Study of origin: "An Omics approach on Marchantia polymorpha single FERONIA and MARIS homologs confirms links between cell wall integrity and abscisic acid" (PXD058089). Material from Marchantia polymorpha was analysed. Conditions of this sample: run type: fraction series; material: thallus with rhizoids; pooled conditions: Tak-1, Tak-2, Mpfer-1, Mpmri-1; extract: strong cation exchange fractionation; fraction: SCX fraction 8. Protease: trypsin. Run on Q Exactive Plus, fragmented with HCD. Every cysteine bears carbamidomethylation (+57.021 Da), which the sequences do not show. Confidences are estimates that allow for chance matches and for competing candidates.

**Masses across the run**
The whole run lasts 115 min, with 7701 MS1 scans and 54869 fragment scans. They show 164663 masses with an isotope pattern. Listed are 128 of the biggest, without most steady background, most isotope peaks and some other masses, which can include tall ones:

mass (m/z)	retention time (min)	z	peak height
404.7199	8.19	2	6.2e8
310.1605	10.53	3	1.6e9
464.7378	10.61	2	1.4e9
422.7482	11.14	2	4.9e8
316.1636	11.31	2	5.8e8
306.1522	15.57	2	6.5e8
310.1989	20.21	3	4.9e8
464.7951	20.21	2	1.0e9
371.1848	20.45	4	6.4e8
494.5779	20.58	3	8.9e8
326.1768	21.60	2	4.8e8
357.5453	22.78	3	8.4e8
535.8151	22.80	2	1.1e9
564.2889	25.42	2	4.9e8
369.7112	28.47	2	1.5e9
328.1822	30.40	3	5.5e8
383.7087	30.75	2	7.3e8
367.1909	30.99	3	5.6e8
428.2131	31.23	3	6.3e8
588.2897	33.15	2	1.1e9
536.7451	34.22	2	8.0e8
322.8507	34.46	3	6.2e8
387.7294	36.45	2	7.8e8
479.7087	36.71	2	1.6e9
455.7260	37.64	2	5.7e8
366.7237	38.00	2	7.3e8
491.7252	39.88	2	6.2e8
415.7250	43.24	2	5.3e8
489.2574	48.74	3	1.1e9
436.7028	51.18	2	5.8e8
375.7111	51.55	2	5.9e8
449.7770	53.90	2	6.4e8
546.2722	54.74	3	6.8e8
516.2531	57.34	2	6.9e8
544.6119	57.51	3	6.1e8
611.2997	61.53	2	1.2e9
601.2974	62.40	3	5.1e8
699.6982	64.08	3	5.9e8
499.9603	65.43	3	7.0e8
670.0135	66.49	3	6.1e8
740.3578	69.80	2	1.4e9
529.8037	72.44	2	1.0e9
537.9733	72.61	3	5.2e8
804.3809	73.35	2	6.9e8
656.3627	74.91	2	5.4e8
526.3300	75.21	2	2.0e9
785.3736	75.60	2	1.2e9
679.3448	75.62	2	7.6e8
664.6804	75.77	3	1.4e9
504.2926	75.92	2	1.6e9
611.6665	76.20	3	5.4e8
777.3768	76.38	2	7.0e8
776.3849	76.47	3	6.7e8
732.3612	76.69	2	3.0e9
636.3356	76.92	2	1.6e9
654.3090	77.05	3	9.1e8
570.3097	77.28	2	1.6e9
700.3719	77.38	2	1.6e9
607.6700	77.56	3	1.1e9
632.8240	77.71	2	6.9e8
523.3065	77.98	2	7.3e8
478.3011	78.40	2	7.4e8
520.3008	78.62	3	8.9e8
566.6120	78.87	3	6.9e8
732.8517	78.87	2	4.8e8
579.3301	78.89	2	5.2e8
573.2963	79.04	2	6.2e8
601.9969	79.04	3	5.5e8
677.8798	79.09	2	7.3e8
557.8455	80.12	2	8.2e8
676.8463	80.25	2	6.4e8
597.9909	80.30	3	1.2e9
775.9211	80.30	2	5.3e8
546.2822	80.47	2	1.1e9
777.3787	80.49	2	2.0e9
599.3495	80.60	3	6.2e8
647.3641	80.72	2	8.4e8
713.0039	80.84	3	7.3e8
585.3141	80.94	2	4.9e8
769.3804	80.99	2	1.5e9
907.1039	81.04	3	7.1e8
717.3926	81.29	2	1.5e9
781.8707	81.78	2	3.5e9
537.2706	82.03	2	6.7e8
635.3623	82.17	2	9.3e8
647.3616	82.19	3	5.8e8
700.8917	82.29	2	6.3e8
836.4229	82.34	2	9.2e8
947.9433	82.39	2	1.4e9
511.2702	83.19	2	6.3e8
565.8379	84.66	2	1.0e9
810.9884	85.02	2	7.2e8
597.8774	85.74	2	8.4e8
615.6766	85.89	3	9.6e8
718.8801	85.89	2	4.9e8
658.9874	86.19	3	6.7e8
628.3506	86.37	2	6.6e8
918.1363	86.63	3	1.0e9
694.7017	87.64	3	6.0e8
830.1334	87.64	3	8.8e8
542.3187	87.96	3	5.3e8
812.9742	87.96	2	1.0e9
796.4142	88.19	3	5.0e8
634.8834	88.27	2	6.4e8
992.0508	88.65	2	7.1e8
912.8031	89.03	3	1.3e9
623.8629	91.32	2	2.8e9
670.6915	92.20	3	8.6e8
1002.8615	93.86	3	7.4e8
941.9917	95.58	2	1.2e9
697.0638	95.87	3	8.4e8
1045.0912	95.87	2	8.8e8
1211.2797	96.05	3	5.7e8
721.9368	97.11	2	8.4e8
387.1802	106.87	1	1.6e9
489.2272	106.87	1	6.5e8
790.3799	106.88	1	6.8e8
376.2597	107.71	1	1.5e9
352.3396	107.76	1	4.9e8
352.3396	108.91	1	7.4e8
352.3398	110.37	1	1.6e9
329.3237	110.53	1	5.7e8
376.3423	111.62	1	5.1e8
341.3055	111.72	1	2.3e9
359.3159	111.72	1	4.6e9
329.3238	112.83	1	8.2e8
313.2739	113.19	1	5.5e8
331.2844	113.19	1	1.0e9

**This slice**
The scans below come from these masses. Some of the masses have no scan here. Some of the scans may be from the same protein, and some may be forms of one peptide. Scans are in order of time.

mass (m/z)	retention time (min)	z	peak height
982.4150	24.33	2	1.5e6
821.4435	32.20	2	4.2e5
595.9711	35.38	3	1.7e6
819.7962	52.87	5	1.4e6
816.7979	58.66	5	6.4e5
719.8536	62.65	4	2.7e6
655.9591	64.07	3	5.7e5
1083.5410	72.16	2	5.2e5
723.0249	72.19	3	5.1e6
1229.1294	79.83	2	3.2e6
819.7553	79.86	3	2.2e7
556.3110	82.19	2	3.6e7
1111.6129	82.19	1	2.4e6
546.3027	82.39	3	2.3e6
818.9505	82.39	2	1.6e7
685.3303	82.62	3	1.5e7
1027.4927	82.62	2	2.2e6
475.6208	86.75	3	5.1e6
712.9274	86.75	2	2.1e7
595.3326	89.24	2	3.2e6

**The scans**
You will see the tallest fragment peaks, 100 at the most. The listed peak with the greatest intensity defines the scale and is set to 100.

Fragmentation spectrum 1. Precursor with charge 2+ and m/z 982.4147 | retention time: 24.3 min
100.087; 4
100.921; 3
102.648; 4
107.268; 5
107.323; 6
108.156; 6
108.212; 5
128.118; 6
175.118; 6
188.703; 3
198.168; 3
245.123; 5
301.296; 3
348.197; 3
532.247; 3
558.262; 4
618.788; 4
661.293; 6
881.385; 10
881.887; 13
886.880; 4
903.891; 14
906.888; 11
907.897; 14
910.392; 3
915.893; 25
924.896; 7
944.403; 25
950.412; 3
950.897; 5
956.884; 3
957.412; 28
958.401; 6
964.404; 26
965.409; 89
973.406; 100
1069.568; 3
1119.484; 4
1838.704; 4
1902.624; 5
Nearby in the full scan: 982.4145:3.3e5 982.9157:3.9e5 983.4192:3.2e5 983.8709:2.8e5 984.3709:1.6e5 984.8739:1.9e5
ID: unknown

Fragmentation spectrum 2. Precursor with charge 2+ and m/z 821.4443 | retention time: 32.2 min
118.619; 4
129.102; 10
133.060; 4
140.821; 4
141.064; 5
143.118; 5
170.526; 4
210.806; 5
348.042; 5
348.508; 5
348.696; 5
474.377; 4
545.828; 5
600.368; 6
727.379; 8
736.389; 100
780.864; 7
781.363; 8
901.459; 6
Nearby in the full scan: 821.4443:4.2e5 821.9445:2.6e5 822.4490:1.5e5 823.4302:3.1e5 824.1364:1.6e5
ID: unassigned

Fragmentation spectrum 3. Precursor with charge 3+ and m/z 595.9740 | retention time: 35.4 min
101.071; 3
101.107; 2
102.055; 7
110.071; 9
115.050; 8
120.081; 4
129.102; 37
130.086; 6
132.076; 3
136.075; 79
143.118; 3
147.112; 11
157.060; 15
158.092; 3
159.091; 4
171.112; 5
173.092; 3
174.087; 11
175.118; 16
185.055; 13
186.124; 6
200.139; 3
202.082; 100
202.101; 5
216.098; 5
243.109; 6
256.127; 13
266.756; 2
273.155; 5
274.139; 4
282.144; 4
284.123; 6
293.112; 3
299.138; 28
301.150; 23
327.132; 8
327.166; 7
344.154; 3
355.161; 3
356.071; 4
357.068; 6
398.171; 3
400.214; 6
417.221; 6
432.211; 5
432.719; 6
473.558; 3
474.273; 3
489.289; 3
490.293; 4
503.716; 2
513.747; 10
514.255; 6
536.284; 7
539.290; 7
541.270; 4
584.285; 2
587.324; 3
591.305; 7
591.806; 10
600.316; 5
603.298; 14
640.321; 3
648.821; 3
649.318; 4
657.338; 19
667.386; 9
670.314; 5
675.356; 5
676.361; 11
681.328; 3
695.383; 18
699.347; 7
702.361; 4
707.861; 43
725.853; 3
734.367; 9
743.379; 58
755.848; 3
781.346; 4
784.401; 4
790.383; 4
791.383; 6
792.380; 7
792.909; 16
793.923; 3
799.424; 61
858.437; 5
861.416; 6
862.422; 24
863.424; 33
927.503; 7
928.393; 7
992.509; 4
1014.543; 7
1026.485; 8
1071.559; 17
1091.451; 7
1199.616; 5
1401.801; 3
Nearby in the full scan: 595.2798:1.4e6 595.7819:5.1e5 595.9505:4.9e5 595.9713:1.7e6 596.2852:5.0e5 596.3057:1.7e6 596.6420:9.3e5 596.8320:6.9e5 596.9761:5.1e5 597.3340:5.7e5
ID: SNVATNQGSKPVWNQR 99%
Peaks accounted for: 101.07 = imm Q, 101.11 = imm K, 143.12 = int VA-CO, 158.09 = y1-NH3, 159.09 = imm W, 171.11 = int VA, 173.09 = int AT, 174.09 = a2, 175.12 = y1, 185.06 = b2-NH3, 202.08 = b2, 216.10 = int TN, 243.11 = int NQ, 273.16 = a3, 284.12 = b3-NH3, 301.15 = b3, 344.15 = int TNQ, 355.16 = b4-NH3, 400.21 = y6^2, 417.22 = y3, 536.28 = y9^2, 591.31 = y10-H2O^2, 591.81 = y10-NH3^2, 600.32 = y10^2, 603.30 = y4, 648.82 = y11-NH3^2, 649.32 = y11-NH3^2+i, 657.34 = y11^2, 699.35 = y12-NH3^2, 702.36 = y5, 707.86 = y12^2, 734.37 = y13-H2O^2, 743.38 = y13^2, 784.40 = y14-NH3^2, 792.91 = y14^2, 799.42 = y6, 927.50 = y7, 1014.54 = y8, 1071.56 = y9, 1199.62 = y10

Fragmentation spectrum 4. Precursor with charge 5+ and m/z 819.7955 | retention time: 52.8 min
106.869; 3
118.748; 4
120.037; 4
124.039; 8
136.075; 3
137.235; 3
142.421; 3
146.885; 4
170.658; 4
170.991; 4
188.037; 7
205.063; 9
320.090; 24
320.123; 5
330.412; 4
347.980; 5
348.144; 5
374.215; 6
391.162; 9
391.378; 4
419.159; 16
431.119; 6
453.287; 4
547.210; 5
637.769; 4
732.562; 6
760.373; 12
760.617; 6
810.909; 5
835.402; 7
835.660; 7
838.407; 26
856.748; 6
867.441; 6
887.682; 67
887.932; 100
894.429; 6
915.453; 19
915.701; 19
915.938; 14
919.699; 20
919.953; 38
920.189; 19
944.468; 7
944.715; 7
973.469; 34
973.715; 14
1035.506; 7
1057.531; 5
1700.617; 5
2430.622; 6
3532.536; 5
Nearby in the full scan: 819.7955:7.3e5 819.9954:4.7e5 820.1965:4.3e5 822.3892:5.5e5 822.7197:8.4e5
ID: GM(+15.99)DVQPLGGADVRPGDARPENKEDEQQHALQLHDAQR as its M+1 isotope 50% or GM(+15.99)DVQPLGGADVRPGDARPEN(+0.98)KEDEQQHALQLHDAQR 5%
Peaks accounted for (top candidate): 205.06 = b2, 320.09 = b3, 374.22 = y3, 391.16 = a4, 419.16 = b4, 547.21 = b5, 838.41 = y21^3, 867.44 = y7, 944.47 = b19-H2O^2, 973.47 = y16^2

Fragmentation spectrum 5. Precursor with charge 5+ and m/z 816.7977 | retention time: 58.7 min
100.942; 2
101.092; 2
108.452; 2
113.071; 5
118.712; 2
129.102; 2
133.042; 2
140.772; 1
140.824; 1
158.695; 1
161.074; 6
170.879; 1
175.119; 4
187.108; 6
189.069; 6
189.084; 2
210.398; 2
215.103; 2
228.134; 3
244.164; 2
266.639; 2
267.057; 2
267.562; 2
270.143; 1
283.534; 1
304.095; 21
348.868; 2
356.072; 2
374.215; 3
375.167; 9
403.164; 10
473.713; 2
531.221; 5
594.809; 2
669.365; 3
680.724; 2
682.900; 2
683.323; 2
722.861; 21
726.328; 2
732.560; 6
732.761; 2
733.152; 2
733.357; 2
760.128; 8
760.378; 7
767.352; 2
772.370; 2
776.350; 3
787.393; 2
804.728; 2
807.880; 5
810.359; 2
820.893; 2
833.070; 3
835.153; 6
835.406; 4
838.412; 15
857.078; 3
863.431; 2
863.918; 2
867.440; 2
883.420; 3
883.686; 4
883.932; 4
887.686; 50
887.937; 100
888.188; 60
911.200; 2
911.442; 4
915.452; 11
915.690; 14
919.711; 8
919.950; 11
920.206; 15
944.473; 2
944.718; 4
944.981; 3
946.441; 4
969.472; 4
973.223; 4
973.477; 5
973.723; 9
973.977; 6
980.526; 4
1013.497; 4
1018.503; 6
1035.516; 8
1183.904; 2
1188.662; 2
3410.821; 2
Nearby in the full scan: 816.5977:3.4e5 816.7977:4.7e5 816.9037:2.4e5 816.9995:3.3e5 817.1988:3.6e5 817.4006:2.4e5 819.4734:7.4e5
ID: GMDVQPLGGADVRPGDARPENKEDEQQHALQLHDAQR as its M+2 isotope 85%
Peaks accounted for: 161.07 = a2, 175.12 = y1, 189.07 = b2, 228.13 = int LGG, 304.10 = b3, 374.22 = y3, 375.17 = a4, 403.16 = b4, 531.22 = b5, 594.81 = y10^2, 787.39 = y13^2, 838.41 = y21^3, 867.44 = y7, 887.94 = b18-H2O^2, 973.48 = y16^2, 973.98 = y16^2+i, 980.53 = y8

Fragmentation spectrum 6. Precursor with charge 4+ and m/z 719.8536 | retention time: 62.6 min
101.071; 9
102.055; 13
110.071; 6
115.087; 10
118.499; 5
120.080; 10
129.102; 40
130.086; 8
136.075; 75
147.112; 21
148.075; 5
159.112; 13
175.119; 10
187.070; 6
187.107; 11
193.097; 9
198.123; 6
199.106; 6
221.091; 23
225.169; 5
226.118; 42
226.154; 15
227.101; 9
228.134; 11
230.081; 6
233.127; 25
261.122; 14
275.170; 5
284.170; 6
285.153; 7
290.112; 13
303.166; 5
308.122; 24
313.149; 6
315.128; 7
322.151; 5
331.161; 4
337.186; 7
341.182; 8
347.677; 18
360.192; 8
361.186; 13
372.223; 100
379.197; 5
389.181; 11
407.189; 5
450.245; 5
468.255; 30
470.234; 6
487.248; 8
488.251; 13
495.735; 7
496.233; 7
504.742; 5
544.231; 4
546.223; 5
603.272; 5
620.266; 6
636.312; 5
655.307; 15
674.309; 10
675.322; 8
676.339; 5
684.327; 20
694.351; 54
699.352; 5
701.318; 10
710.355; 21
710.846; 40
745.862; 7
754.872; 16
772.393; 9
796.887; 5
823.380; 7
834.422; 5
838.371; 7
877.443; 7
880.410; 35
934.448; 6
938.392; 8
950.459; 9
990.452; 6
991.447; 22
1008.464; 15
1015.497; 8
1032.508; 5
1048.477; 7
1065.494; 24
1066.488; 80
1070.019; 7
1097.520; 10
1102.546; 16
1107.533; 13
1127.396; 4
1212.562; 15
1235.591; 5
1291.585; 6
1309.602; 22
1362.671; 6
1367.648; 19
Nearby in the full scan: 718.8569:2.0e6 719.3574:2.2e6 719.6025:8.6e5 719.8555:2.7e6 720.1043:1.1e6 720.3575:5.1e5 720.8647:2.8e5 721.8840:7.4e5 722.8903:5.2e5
ID: YGSVSGSVSSKPFPQPYVQGEPEPSHK as its M+1 isotope 99%
Peaks accounted for: 101.07 = imm Q, 102.06 = imm E, 110.07 = imm H, 120.08 = imm F, 129.10 = y1-H2O, 130.09 = y1-NH3, 136.08 = imm Y, 147.11 = y1, 159.11 = int SV-CO, 187.07 = int GE, 187.11 = int SV, 193.10 = a2, 199.11 = int EP-CO, 221.09 = b2, 226.12 = y4-NH3^2, 226.15 = int KP, 227.10 = int EP, 228.13 = int VQ, 233.13 = int PY-CO, 261.12 = int PY, 284.17 = y2, 285.15 = int VQG, 290.11 = b3-H2O, 303.17 = int SSK, 308.12 = b3, 315.13 = int QGE, 322.15 = int PSH, 331.16 = int GSVS, 347.68 = y6^2, 360.19 = int PYV, 379.20 = a4, 389.18 = b4-H2O, 407.19 = b4, 450.25 = y4-H2O, 468.26 = y4, 470.23 = int PFPQ, 495.74 = y9-H2O^2, 496.23 = y9-H2O^2+i, 504.74 = y9^2, 620.27 = b7-H2O, 674.31 = int PYVQGE, 675.32 = y12-H2O^2, 676.34 = y6-H2O, 684.33 = y12^2, 694.35 = y6, 745.86 = b15-H2O^2, 754.87 = b15^2, 796.89 = y14^2, 823.38 = y7, 880.41 = y8, 934.45 = b18^2, 990.45 = y9-H2O, 991.45 = y9-NH3, 1008.46 = y9, 1070.02 = y19^2, 1107.53 = y10, 1362.67 = b14-H2O, 1367.65 = y12

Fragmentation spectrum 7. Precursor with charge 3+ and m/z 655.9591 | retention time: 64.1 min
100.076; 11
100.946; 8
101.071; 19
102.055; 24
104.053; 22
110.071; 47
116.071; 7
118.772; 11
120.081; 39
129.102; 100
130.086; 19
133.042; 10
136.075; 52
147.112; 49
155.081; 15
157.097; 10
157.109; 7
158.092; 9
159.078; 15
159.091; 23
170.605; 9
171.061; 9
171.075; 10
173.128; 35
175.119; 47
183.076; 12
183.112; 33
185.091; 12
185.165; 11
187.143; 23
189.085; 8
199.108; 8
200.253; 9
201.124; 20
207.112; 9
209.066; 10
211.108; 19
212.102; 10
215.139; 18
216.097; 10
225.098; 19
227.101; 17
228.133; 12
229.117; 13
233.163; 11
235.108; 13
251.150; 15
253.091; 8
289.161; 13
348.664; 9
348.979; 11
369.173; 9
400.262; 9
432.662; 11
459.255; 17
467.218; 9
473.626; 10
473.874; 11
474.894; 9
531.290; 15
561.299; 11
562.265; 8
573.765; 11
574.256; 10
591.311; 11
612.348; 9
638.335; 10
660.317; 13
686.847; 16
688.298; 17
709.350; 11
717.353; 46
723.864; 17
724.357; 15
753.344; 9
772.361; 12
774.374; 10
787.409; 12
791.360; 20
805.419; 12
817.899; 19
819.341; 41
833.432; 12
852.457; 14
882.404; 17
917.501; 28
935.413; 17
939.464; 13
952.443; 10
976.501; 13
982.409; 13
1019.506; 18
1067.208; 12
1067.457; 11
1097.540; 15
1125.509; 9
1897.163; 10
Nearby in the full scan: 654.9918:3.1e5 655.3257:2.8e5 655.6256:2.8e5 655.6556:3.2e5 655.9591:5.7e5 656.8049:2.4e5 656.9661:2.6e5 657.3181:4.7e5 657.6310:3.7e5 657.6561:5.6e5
ID: VRDEGMMPNSMGELEGGR as its M+1 isotope 85%
Peaks accounted for: 102.06 = imm E, 104.05 = imm M, 120.08 = b2-NH3^2, 157.11 = y1-H2O, 158.09 = y1-NH3, 175.12 = y1, 289.16 = y3, 531.29 = y5, 573.77 = y11^2, 688.30 = b6, 717.35 = y7, 819.34 = b7, 935.41 = y9

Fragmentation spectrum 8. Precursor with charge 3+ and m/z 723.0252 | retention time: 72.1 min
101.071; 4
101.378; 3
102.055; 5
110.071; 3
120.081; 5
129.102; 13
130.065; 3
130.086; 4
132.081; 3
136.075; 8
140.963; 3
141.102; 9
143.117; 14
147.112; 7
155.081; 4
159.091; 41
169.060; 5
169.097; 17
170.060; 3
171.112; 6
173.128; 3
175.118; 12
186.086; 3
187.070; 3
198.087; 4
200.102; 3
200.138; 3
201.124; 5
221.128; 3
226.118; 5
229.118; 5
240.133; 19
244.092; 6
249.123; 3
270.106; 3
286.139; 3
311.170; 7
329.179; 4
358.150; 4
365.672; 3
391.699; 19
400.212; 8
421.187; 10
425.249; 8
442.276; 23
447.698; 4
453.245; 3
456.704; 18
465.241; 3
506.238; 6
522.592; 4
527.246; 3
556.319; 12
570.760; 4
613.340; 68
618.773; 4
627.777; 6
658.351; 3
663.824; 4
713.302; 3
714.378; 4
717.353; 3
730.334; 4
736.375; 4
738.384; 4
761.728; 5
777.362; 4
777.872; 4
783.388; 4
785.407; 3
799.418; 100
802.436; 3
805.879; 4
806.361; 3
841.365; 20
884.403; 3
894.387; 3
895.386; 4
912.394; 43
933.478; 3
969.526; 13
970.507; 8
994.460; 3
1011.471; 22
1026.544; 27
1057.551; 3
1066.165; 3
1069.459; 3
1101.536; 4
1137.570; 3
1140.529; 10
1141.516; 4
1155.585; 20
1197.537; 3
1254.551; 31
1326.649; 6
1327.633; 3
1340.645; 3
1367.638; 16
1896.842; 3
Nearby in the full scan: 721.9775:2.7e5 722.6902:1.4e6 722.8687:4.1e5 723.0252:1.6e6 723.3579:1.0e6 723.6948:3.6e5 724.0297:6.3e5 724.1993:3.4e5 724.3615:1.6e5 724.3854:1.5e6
ID: KGPDEEGQAVEGGIWGNPGLR as its M+1 isotope 99%
Peaks accounted for: 101.07 = imm Q, 102.06 = imm E, 143.12 = int AV-CO, 155.08 = int GP, 159.09 = imm W, 169.06 = int EG-H2O, 169.10 = b2-NH3, 171.11 = int AV, 175.12 = y1, 186.09 = int GQ, 187.07 = int EG, 200.10 = int QA, 201.12 = int VE-CO, 229.12 = int VE, 244.09 = int EGG, 270.11 = int GPD, 286.14 = int VEG, 358.15 = int WGN, 391.70 = y7-NH3^2, 400.21 = y7^2, 421.19 = b8^2, 425.25 = y4-NH3, 442.28 = y4, 447.70 = b9-H2O^2, 456.70 = b9^2, 506.24 = b10^2, 527.25 = b5, 556.32 = y5, 570.76 = b11^2, 613.34 = y6, 618.77 = b13-H2O^2, 627.78 = b13^2, 713.30 = b7, 777.36 = b15^2, 799.42 = y7, 805.88 = b16^2, 841.37 = b8, 884.40 = a9, 894.39 = b9-H2O, 895.39 = b9-NH3, 912.39 = b9, 969.53 = y9, 1011.47 = b10, 1026.54 = y10, 1137.57 = y11-H2O, 1155.59 = y11, 1197.54 = b12, 1254.55 = b13, 1367.64 = b14

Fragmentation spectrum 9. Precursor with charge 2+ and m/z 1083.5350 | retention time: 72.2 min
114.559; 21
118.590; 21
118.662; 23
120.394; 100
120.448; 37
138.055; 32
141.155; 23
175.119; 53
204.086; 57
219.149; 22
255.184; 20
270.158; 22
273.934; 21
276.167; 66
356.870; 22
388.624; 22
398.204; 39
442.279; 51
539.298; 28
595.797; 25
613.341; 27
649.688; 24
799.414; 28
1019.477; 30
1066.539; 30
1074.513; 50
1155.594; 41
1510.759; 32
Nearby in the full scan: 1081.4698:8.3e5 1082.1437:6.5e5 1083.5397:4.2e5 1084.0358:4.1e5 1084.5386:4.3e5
ID: KGPDEEGQAVEGGIWGNPGLR 90%
Peaks accounted for: 175.12 = y1, 255.18 = a3, 398.20 = b4, 442.28 = y4, 539.30 = y5-NH3, 613.34 = y6, 799.41 = y7, 1019.48 = y20^2, 1074.51 = p-H2O^2, 1155.59 = y11, 1510.76 = y15

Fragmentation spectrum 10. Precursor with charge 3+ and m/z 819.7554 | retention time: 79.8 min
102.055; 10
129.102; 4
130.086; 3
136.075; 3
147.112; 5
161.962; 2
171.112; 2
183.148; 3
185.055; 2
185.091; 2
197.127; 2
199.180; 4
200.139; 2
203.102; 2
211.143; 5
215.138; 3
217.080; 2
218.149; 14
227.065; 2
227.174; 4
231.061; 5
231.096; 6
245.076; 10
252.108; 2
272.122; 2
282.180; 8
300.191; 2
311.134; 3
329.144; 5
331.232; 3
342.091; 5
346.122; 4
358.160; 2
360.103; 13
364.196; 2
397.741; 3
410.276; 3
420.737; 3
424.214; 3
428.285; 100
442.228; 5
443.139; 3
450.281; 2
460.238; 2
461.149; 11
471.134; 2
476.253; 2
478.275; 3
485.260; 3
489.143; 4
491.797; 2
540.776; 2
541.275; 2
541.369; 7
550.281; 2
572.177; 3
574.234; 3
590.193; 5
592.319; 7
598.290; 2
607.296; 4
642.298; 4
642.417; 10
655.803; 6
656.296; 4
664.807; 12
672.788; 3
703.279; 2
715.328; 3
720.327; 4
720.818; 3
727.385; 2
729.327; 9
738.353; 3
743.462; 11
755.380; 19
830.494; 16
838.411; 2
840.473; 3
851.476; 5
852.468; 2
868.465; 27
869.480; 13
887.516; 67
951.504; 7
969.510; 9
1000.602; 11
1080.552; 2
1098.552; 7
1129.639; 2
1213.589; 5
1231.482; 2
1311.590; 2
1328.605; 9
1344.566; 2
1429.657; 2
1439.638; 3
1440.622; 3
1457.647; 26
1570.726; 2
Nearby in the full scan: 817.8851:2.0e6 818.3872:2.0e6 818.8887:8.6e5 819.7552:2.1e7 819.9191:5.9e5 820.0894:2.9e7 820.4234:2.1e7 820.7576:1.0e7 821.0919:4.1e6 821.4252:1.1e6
ID: ILNHNYLTEDDEIGSTTIPLAK 99%
Peaks accounted for: 102.06 = imm E, 129.10 = y1-H2O, 130.09 = y1-NH3, 136.08 = imm Y, 147.11 = y1, 171.11 = int IG, 183.15 = int IP-CO, 185.09 = int TT-H2O, 197.13 = int LT-H2O, 199.18 = a2, 200.14 = y2-H2O, 203.10 = int TT, 211.14 = int IP, 215.14 = int LT, 217.08 = int ED-CO, 218.15 = y2, 227.07 = int ED-H2O, 227.17 = b2, 231.06 = int DD, 231.10 = int TE, 245.08 = int ED, 252.11 = int NH, 282.18 = int PLA, 331.23 = y3, 342.09 = int EDD-H2O, 346.12 = int TED, 358.16 = int DEI, 360.10 = int EDD, 410.28 = y4-H2O, 428.29 = y4, 450.28 = a4, 461.15 = int TEDD, 476.25 = b8-H2O^2, 478.28 = b4, 485.26 = b8^2, 489.14 = int EDDE, 491.80 = y10-H2O^2, 540.78 = b9-H2O^2, 541.28 = b9-H2O^2+i, 541.37 = y5, 592.32 = b5, 598.29 = b10-H2O^2, 607.30 = b10^2, 642.42 = y6, 655.80 = b11-H2O^2, 656.30 = b11-NH3^2, 664.81 = b11^2, 720.33 = b12-H2O^2, 720.82 = b12-NH3^2, 727.39 = a6, 729.33 = b12^2, 738.35 = b6-NH3, 743.46 = y7, 755.38 = b6, 830.49 = y8, 840.47 = a7, 868.47 = b7, 887.52 = y9, 951.50 = b8-H2O, 969.51 = b8, 1000.60 = y10, 1080.55 = b9-H2O, 1098.55 = b9, 1129.64 = y11, 1213.59 = b10, 1311.59 = b11-NH3, 1328.61 = b11, 1429.66 = a12, 1439.64 = b12-H2O, 1440.62 = b12-NH3, 1457.65 = b12, 1570.73 = b13

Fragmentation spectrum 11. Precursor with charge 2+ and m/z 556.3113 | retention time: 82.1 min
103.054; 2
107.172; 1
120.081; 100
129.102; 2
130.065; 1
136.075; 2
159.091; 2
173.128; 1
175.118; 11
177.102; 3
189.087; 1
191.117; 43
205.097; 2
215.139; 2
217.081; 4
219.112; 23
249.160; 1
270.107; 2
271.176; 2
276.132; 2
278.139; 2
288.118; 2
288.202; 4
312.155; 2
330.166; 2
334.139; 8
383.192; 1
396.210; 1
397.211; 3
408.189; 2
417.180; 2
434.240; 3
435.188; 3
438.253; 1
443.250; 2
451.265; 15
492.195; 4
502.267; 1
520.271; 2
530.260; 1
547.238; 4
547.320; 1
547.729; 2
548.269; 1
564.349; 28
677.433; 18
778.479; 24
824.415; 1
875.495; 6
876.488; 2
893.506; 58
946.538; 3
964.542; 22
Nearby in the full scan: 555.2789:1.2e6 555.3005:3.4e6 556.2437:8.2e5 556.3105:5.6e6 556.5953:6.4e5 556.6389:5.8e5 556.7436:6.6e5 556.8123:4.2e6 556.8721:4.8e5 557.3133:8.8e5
ID: FADTLLYLR 99%
Peaks accounted for: 120.08 = imm F, 136.08 = imm Y, 175.12 = y1, 189.09 = int DT-CO, 191.12 = a2, 215.14 = int TL, 217.08 = int DT, 219.11 = b2, 270.11 = int ADT-H2O, 271.18 = y2-NH3, 288.12 = int ADT, 288.20 = y2, 312.16 = int DTL-H2O, 330.17 = int DTL, 334.14 = b3, 417.18 = b4-H2O, 434.24 = y3-NH3, 435.19 = b4, 438.25 = y7-H2O^2, 443.25 = int DTLL, 451.27 = y3, 520.27 = a5, 530.26 = b5-H2O, 547.32 = y4-NH3, 548.27 = b5, 564.35 = y4, 677.43 = y5, 778.48 = y6, 824.42 = b7, 875.50 = y7-H2O, 893.51 = y7, 946.54 = y8-H2O, 964.54 = y8

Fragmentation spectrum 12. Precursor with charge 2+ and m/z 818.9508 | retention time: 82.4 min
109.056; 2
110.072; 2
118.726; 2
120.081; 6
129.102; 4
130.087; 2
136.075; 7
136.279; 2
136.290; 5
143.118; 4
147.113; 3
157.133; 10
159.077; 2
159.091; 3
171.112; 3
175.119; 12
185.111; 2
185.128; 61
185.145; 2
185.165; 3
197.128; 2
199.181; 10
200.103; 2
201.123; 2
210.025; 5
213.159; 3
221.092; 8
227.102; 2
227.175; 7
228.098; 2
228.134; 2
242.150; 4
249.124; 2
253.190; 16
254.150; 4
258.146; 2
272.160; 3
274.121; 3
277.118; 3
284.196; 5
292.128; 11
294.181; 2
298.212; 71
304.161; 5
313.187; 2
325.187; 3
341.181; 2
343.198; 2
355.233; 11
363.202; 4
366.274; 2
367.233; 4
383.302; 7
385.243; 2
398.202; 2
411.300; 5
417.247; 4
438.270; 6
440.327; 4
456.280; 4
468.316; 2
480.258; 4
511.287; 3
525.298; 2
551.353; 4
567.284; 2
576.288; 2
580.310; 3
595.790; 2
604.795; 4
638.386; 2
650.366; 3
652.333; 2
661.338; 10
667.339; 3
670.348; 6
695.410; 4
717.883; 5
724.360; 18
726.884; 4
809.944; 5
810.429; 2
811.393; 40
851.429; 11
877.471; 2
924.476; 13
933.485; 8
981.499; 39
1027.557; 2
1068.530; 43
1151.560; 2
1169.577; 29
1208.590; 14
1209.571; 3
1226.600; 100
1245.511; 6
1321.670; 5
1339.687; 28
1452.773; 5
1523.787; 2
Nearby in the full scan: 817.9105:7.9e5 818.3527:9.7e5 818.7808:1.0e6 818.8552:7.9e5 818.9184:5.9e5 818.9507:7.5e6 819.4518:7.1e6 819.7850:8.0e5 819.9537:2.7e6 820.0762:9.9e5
ID: IALLGTSGLSGSYIER 99%
Peaks accounted for: 136.08 = imm Y, 143.12 = int LG-CO, 157.13 = a2, 159.08 = int GT, 171.11 = int LG, 175.12 = y1, 185.13 = b2, 199.18 = int LL-CO, 201.12 = int LS, 227.18 = int LL, 254.15 = int LGT-H2O, 258.15 = int SGL, 272.16 = int LGT, 284.20 = int LLG, 298.21 = b3, 304.16 = y2, 355.23 = int ALLG, 383.30 = a4, 385.24 = int LLGT, 411.30 = b4, 417.25 = y3, 468.32 = b5, 551.35 = b6-H2O, 576.29 = y11-H2O^2, 580.31 = y4, 604.80 = y12-H2O^2, 638.39 = b7-H2O, 661.34 = y13-H2O^2, 667.34 = y5, 670.35 = y13^2, 695.41 = b8-H2O, 717.88 = y14-H2O^2, 724.36 = y6, 726.88 = y14^2, 809.94 = p-H2O^2, 810.43 = p-NH3^2, 811.39 = y7, 924.48 = y8, 981.50 = y9, 1068.53 = y10, 1151.56 = y11-H2O, 1169.58 = y11, 1208.59 = y12-H2O, 1209.57 = y12-NH3, 1226.60 = y12, 1321.67 = y13-H2O, 1339.69 = y13, 1452.77 = y14

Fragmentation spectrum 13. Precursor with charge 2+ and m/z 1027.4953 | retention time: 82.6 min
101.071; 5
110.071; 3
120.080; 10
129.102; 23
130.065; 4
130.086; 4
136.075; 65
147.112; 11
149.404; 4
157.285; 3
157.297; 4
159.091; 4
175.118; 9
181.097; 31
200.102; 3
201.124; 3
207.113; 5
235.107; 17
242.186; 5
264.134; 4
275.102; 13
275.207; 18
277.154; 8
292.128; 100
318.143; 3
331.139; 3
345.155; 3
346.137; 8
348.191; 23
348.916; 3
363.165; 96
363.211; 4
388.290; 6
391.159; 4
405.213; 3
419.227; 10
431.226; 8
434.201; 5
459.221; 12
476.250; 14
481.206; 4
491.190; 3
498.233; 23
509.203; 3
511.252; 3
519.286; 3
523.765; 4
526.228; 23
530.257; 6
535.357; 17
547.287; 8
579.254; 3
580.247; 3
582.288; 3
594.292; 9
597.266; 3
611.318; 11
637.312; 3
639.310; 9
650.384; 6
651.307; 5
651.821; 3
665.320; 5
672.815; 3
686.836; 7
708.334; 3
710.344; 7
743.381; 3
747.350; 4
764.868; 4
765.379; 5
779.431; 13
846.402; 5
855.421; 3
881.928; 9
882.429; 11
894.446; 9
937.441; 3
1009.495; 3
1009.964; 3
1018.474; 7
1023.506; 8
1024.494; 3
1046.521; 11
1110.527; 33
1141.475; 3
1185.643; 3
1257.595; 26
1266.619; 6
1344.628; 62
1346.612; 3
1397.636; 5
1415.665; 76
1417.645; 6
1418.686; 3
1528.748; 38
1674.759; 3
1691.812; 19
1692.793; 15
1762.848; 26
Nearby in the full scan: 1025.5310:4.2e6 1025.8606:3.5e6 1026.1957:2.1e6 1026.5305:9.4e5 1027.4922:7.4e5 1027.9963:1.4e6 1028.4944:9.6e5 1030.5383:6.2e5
ID: YQAYLASFSEDEDFLKK 99%
Peaks accounted for: 101.07 = imm Q, 120.08 = imm F, 129.10 = y1-H2O, 130.09 = y1-NH3, 136.08 = imm Y, 147.11 = y1, 200.10 = int QA, 207.11 = int AY-CO, 235.11 = int AY, 242.19 = int LK, 264.13 = a2, 275.10 = b2-NH3, 275.21 = y2, 277.15 = int YL, 292.13 = b2, 345.16 = b3-H2O, 346.14 = b3-NH3, 348.19 = int AYL, 363.17 = b3, 388.29 = y3, 419.23 = int AYLA, 476.25 = int QAYL, 498.23 = a4, 509.20 = b4-NH3, 526.23 = b4, 535.36 = y4, 611.32 = a5, 639.31 = b5, 650.38 = y5, 672.82 = y11^2, 708.33 = y12^2, 710.34 = b6, 779.43 = y6, 846.40 = y14^2, 881.93 = y15^2, 882.43 = y15^2+i, 894.45 = y7, 937.44 = y16-NH3^2, 1018.47 = p-H2O^2, 1110.53 = y9, 1257.60 = y10, 1344.63 = y11, 1415.67 = y12, 1528.75 = y13, 1691.81 = y14, 1762.85 = y15

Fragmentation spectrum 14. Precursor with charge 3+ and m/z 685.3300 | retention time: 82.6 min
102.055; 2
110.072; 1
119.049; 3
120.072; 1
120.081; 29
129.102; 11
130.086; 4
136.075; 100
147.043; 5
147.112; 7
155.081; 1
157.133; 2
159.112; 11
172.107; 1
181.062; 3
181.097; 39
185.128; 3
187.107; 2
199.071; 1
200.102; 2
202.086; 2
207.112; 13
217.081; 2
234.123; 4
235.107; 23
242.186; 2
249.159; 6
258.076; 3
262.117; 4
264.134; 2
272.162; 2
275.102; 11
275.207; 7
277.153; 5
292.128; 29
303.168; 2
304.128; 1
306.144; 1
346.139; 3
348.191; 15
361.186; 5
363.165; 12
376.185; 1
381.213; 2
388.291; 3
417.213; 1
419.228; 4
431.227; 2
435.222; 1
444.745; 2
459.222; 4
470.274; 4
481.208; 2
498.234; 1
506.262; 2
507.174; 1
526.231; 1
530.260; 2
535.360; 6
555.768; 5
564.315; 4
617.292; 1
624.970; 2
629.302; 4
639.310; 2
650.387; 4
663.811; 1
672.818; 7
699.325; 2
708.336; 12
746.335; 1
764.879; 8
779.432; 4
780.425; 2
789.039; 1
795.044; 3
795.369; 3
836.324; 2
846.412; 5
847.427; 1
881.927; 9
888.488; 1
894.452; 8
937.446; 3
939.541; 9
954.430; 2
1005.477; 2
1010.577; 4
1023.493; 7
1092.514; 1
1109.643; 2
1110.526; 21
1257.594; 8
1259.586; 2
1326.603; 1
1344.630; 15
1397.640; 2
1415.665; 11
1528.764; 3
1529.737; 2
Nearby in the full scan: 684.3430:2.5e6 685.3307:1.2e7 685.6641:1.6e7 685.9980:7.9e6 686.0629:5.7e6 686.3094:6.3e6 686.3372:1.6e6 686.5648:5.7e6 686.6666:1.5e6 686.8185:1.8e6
The same neutral mass as scan 13, in a different charge state and at about the same time. The peaks in common include scan 13's y10, y11, y11^2, y12, y12^2, y13, y14^2 and y15^2.
ID: YQAYLASFSEDEDFLKK 99%
Peaks accounted for: 102.06 = imm E, 120.08 = imm F, 129.10 = y1-H2O, 130.09 = y1-NH3, 136.08 = imm Y, 147.11 = y1, 157.13 = int LA-CO, 172.11 = int QA-CO, 185.13 = int LA, 199.07 = int SE-H2O, 200.10 = int QA, 207.11 = int AY-CO, 217.08 = int SE, 235.11 = int AY, 242.19 = int LK, 249.16 = int YL-CO, 264.13 = a2, 272.16 = int LAS, 275.10 = b2-NH3, 275.21 = y2, 277.15 = int YL, 292.13 = b2, 306.14 = int ASF, 346.14 = b3-NH3, 348.19 = int AYL, 363.17 = b3, 376.19 = int DFL, 381.21 = y6-H2O^2, 388.29 = y3, 419.23 = int AYLA, 435.22 = int YLAS, 498.23 = a4, 507.17 = int DEDF, 526.23 = b4, 535.36 = y4, 555.77 = y9^2, 629.30 = y10^2, 639.31 = b5, 650.39 = y5, 663.81 = y11-H2O^2, 672.82 = y11^2, 699.33 = y12-H2O^2, 708.34 = y12^2, 764.88 = y13^2, 779.43 = y6, 846.41 = y14^2, 881.93 = y15^2, 894.45 = y7, 937.45 = y16-NH3^2, 954.43 = b16^2, 1005.48 = y8-H2O, 1023.49 = y8, 1092.51 = y9-H2O, 1110.53 = y9, 1257.59 = y10, 1344.63 = y11, 1415.67 = y12, 1528.76 = y13
Apparently also in the isolation window: NFVAPPNMIVIR, 2+, precursor 685.88. Ions: 262.12 = b2, 361.19 = b3, 939.54 = y8, 1010.58 = y9, 1109.64 = y10

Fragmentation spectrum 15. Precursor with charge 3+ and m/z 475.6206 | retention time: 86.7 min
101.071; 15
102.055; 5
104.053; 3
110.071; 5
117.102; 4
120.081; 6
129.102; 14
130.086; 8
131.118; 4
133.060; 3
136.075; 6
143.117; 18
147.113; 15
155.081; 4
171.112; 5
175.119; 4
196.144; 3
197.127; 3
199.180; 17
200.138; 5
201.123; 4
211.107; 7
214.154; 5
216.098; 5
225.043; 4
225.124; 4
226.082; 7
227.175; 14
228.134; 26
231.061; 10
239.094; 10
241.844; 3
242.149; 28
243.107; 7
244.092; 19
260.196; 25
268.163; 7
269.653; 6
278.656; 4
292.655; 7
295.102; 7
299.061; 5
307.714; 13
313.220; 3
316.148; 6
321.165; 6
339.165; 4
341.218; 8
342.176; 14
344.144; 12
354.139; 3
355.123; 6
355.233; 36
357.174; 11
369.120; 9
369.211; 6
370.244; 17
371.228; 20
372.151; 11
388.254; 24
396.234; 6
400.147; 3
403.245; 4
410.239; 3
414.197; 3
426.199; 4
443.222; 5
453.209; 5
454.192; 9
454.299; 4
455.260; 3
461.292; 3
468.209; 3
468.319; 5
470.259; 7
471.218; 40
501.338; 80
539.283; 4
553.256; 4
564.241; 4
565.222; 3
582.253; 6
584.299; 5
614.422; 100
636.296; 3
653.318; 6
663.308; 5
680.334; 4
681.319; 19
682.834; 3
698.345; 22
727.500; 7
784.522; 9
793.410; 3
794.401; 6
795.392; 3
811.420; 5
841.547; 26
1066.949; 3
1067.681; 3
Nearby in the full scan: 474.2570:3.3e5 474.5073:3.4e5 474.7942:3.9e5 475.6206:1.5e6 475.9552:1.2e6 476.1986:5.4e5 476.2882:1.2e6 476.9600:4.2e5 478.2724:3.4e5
ID: VQNELGGILLQIK 99%
Peaks accounted for: 101.07 = imm Q, 102.06 = imm E, 129.10 = y1-H2O, 130.09 = y1-NH3, 143.12 = int LG-CO, 147.11 = y1, 171.11 = int LG, 199.18 = int IL-CO, 200.14 = a2, 211.11 = b2-NH3, 214.15 = int LQ-CO, 216.10 = int NE-CO, 226.08 = int NE-H2O, 227.18 = int IL, 228.13 = b2, 242.15 = int LQ, 243.11 = int QN, 244.09 = int NE, 260.20 = y2, 307.71 = y5^2, 339.17 = int NEL-H2O, 341.22 = int LGGI, 342.18 = b3, 354.14 = int QNE-H2O, 355.23 = int LLQ, 357.17 = int NEL, 370.24 = y3-H2O, 371.23 = y3-NH3, 372.15 = int QNE, 388.25 = y3, 414.20 = int NELG, 443.22 = a4, 453.21 = b4-H2O, 454.19 = b4-NH3, 468.32 = int ILLQ, 471.22 = b4, 501.34 = y4, 584.30 = b5, 614.42 = y5, 680.33 = b7-H2O, 681.32 = b7-NH3, 698.35 = b7, 727.50 = y6, 784.52 = y7, 793.41 = b8-H2O, 794.40 = b8-NH3, 811.42 = b8, 841.55 = y8

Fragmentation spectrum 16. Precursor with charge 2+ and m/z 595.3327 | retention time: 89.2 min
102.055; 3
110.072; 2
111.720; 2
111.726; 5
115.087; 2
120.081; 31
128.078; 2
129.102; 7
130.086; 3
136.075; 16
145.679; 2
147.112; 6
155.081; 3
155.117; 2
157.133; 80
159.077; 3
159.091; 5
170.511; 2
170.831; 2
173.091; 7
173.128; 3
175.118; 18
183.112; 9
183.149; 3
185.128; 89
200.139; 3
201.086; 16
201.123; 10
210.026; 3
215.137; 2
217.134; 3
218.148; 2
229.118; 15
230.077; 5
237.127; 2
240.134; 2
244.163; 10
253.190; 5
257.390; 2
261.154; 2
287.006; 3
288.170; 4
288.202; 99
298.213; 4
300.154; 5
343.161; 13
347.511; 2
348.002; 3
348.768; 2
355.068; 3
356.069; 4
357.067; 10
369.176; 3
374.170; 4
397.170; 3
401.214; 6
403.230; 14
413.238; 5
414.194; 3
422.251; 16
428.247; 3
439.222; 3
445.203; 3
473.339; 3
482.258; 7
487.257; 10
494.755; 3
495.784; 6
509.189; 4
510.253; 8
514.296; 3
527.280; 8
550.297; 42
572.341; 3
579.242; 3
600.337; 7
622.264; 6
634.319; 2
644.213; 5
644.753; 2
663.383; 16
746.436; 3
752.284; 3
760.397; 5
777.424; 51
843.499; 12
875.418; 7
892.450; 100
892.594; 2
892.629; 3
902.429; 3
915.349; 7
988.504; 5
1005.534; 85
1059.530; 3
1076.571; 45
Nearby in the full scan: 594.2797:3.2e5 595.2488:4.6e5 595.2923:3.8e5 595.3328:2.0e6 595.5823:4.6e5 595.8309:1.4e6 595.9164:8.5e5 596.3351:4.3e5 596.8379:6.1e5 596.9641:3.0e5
ID: IAIDNLFDIR 99%
Peaks accounted for: 120.08 = imm F, 157.13 = a2, 175.12 = y1, 185.13 = b2, 201.12 = int ID-CO, 229.12 = int ID, 230.08 = int DN, 288.20 = y2, 298.21 = b3, 300.15 = int AID, 343.16 = int IDN, 403.23 = y3, 413.24 = b4, 414.19 = int AIDN, 494.76 = y8-NH3^2, 510.25 = b5-NH3, 527.28 = b5, 550.30 = y4, 663.38 = y5, 760.40 = y6-NH3, 777.42 = y6, 875.42 = y7-NH3, 892.45 = y7, 988.50 = y8-NH3, 1005.53 = y8, 1076.57 = y9

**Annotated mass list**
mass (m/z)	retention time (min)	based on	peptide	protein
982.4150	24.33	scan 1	not assigned	-
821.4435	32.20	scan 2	not assigned	-
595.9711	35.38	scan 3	SNVATNQGSKPVWNQR	C2 domain-containing protein (A0A176VSQ6)
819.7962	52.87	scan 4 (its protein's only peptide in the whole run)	GM(+15.99)DVQPLGGADVRPGDARPENKEDEQQHALQLHDAQR as its M+1 isotope (uncertain)	Uncharacterized protein (A0A176VRM3), if the peptide is right (rests on one peptide)
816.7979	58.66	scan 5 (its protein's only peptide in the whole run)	GMDVQPLGGADVRPGDARPENKEDEQQHALQLHDAQR as its M+2 isotope	Uncharacterized protein (A0A176VRM3) (rests on one peptide)
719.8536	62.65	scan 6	YGSVSGSVSSKPFPQPYVQGEPEPSHK as its M+1 isotope	C2 domain-containing protein (A0A176VSQ6)
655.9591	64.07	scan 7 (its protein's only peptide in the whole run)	VRDEGMMPNSMGELEGGR as its M+1 isotope	Uncharacterized protein (A0A176VGT0) (rests on one peptide)
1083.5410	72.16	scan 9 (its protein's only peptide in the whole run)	KGPDEEGQAVEGGIWGNPGLR	Uncharacterized protein (A0A176VRM3) (rests on one peptide)
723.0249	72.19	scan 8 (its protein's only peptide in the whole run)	KGPDEEGQAVEGGIWGNPGLR as its M+1 isotope	Uncharacterized protein (A0A176VRM3) (rests on one peptide)
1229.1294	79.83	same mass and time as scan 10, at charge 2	ILNHNYLTEDDEIGSTTIPLAK	C2 domain-containing protein (A0A176VSQ6)
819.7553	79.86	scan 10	ILNHNYLTEDDEIGSTTIPLAK	C2 domain-containing protein (A0A176VSQ6)
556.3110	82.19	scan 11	FADTLLYLR	Uncharacterized protein (A0AAF6AQJ5)
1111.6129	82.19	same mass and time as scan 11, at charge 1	FADTLLYLR	Uncharacterized protein (A0AAF6AQJ5)
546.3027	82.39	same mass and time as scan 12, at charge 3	IALLGTSGLSGSYIER	Uncharacterized protein (A0AAF6AQJ5)
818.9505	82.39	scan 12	IALLGTSGLSGSYIER	Uncharacterized protein (A0AAF6AQJ5)
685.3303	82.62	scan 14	YQAYLASFSEDEDFLKK	Uncharacterized protein (A0AAF6AQJ5)
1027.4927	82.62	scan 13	YQAYLASFSEDEDFLKK	Uncharacterized protein (A0AAF6AQJ5)
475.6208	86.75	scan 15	VQNELGGILLQIK	Uncharacterized protein (A0AAF6AQJ5)
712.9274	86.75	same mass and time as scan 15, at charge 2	VQNELGGILLQIK	Uncharacterized protein (A0AAF6AQJ5)
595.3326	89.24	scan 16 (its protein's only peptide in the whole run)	IAIDNLFDIR	Uncharacterized protein (A0A176VGT0) (rests on one peptide)

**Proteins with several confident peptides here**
- Scans 3, 6 and 10: 3 peptides of C2 domain-containing protein (AXG93_3986s1000, A0A176VSQ6). These scans cover residues 57-72, 88-109 and 155-181 of its 533 residues.
- Scans 5, 8 and 9: 2 peptides of Uncharacterized protein (AXG93_4284s1040, A0A176VRM3). These scans cover residues 266-286 and 305-341 of its 629 residues. Scan 4 may belong here too.
- Scans 7 and 16: 2 peptides of Uncharacterized protein (AXG93_3818s1270, A0A176VGT0). These scans cover residues 18-35 and 406-415 of its 1081 residues.
- Scans 11, 12, 13, 14 and 15: 4 peptides of Uncharacterized protein (Mp_1g15670, A0AAF6AQJ5). These scans cover residues 130-138, 170-186, 188-200 and 213-228 of its 230 residues.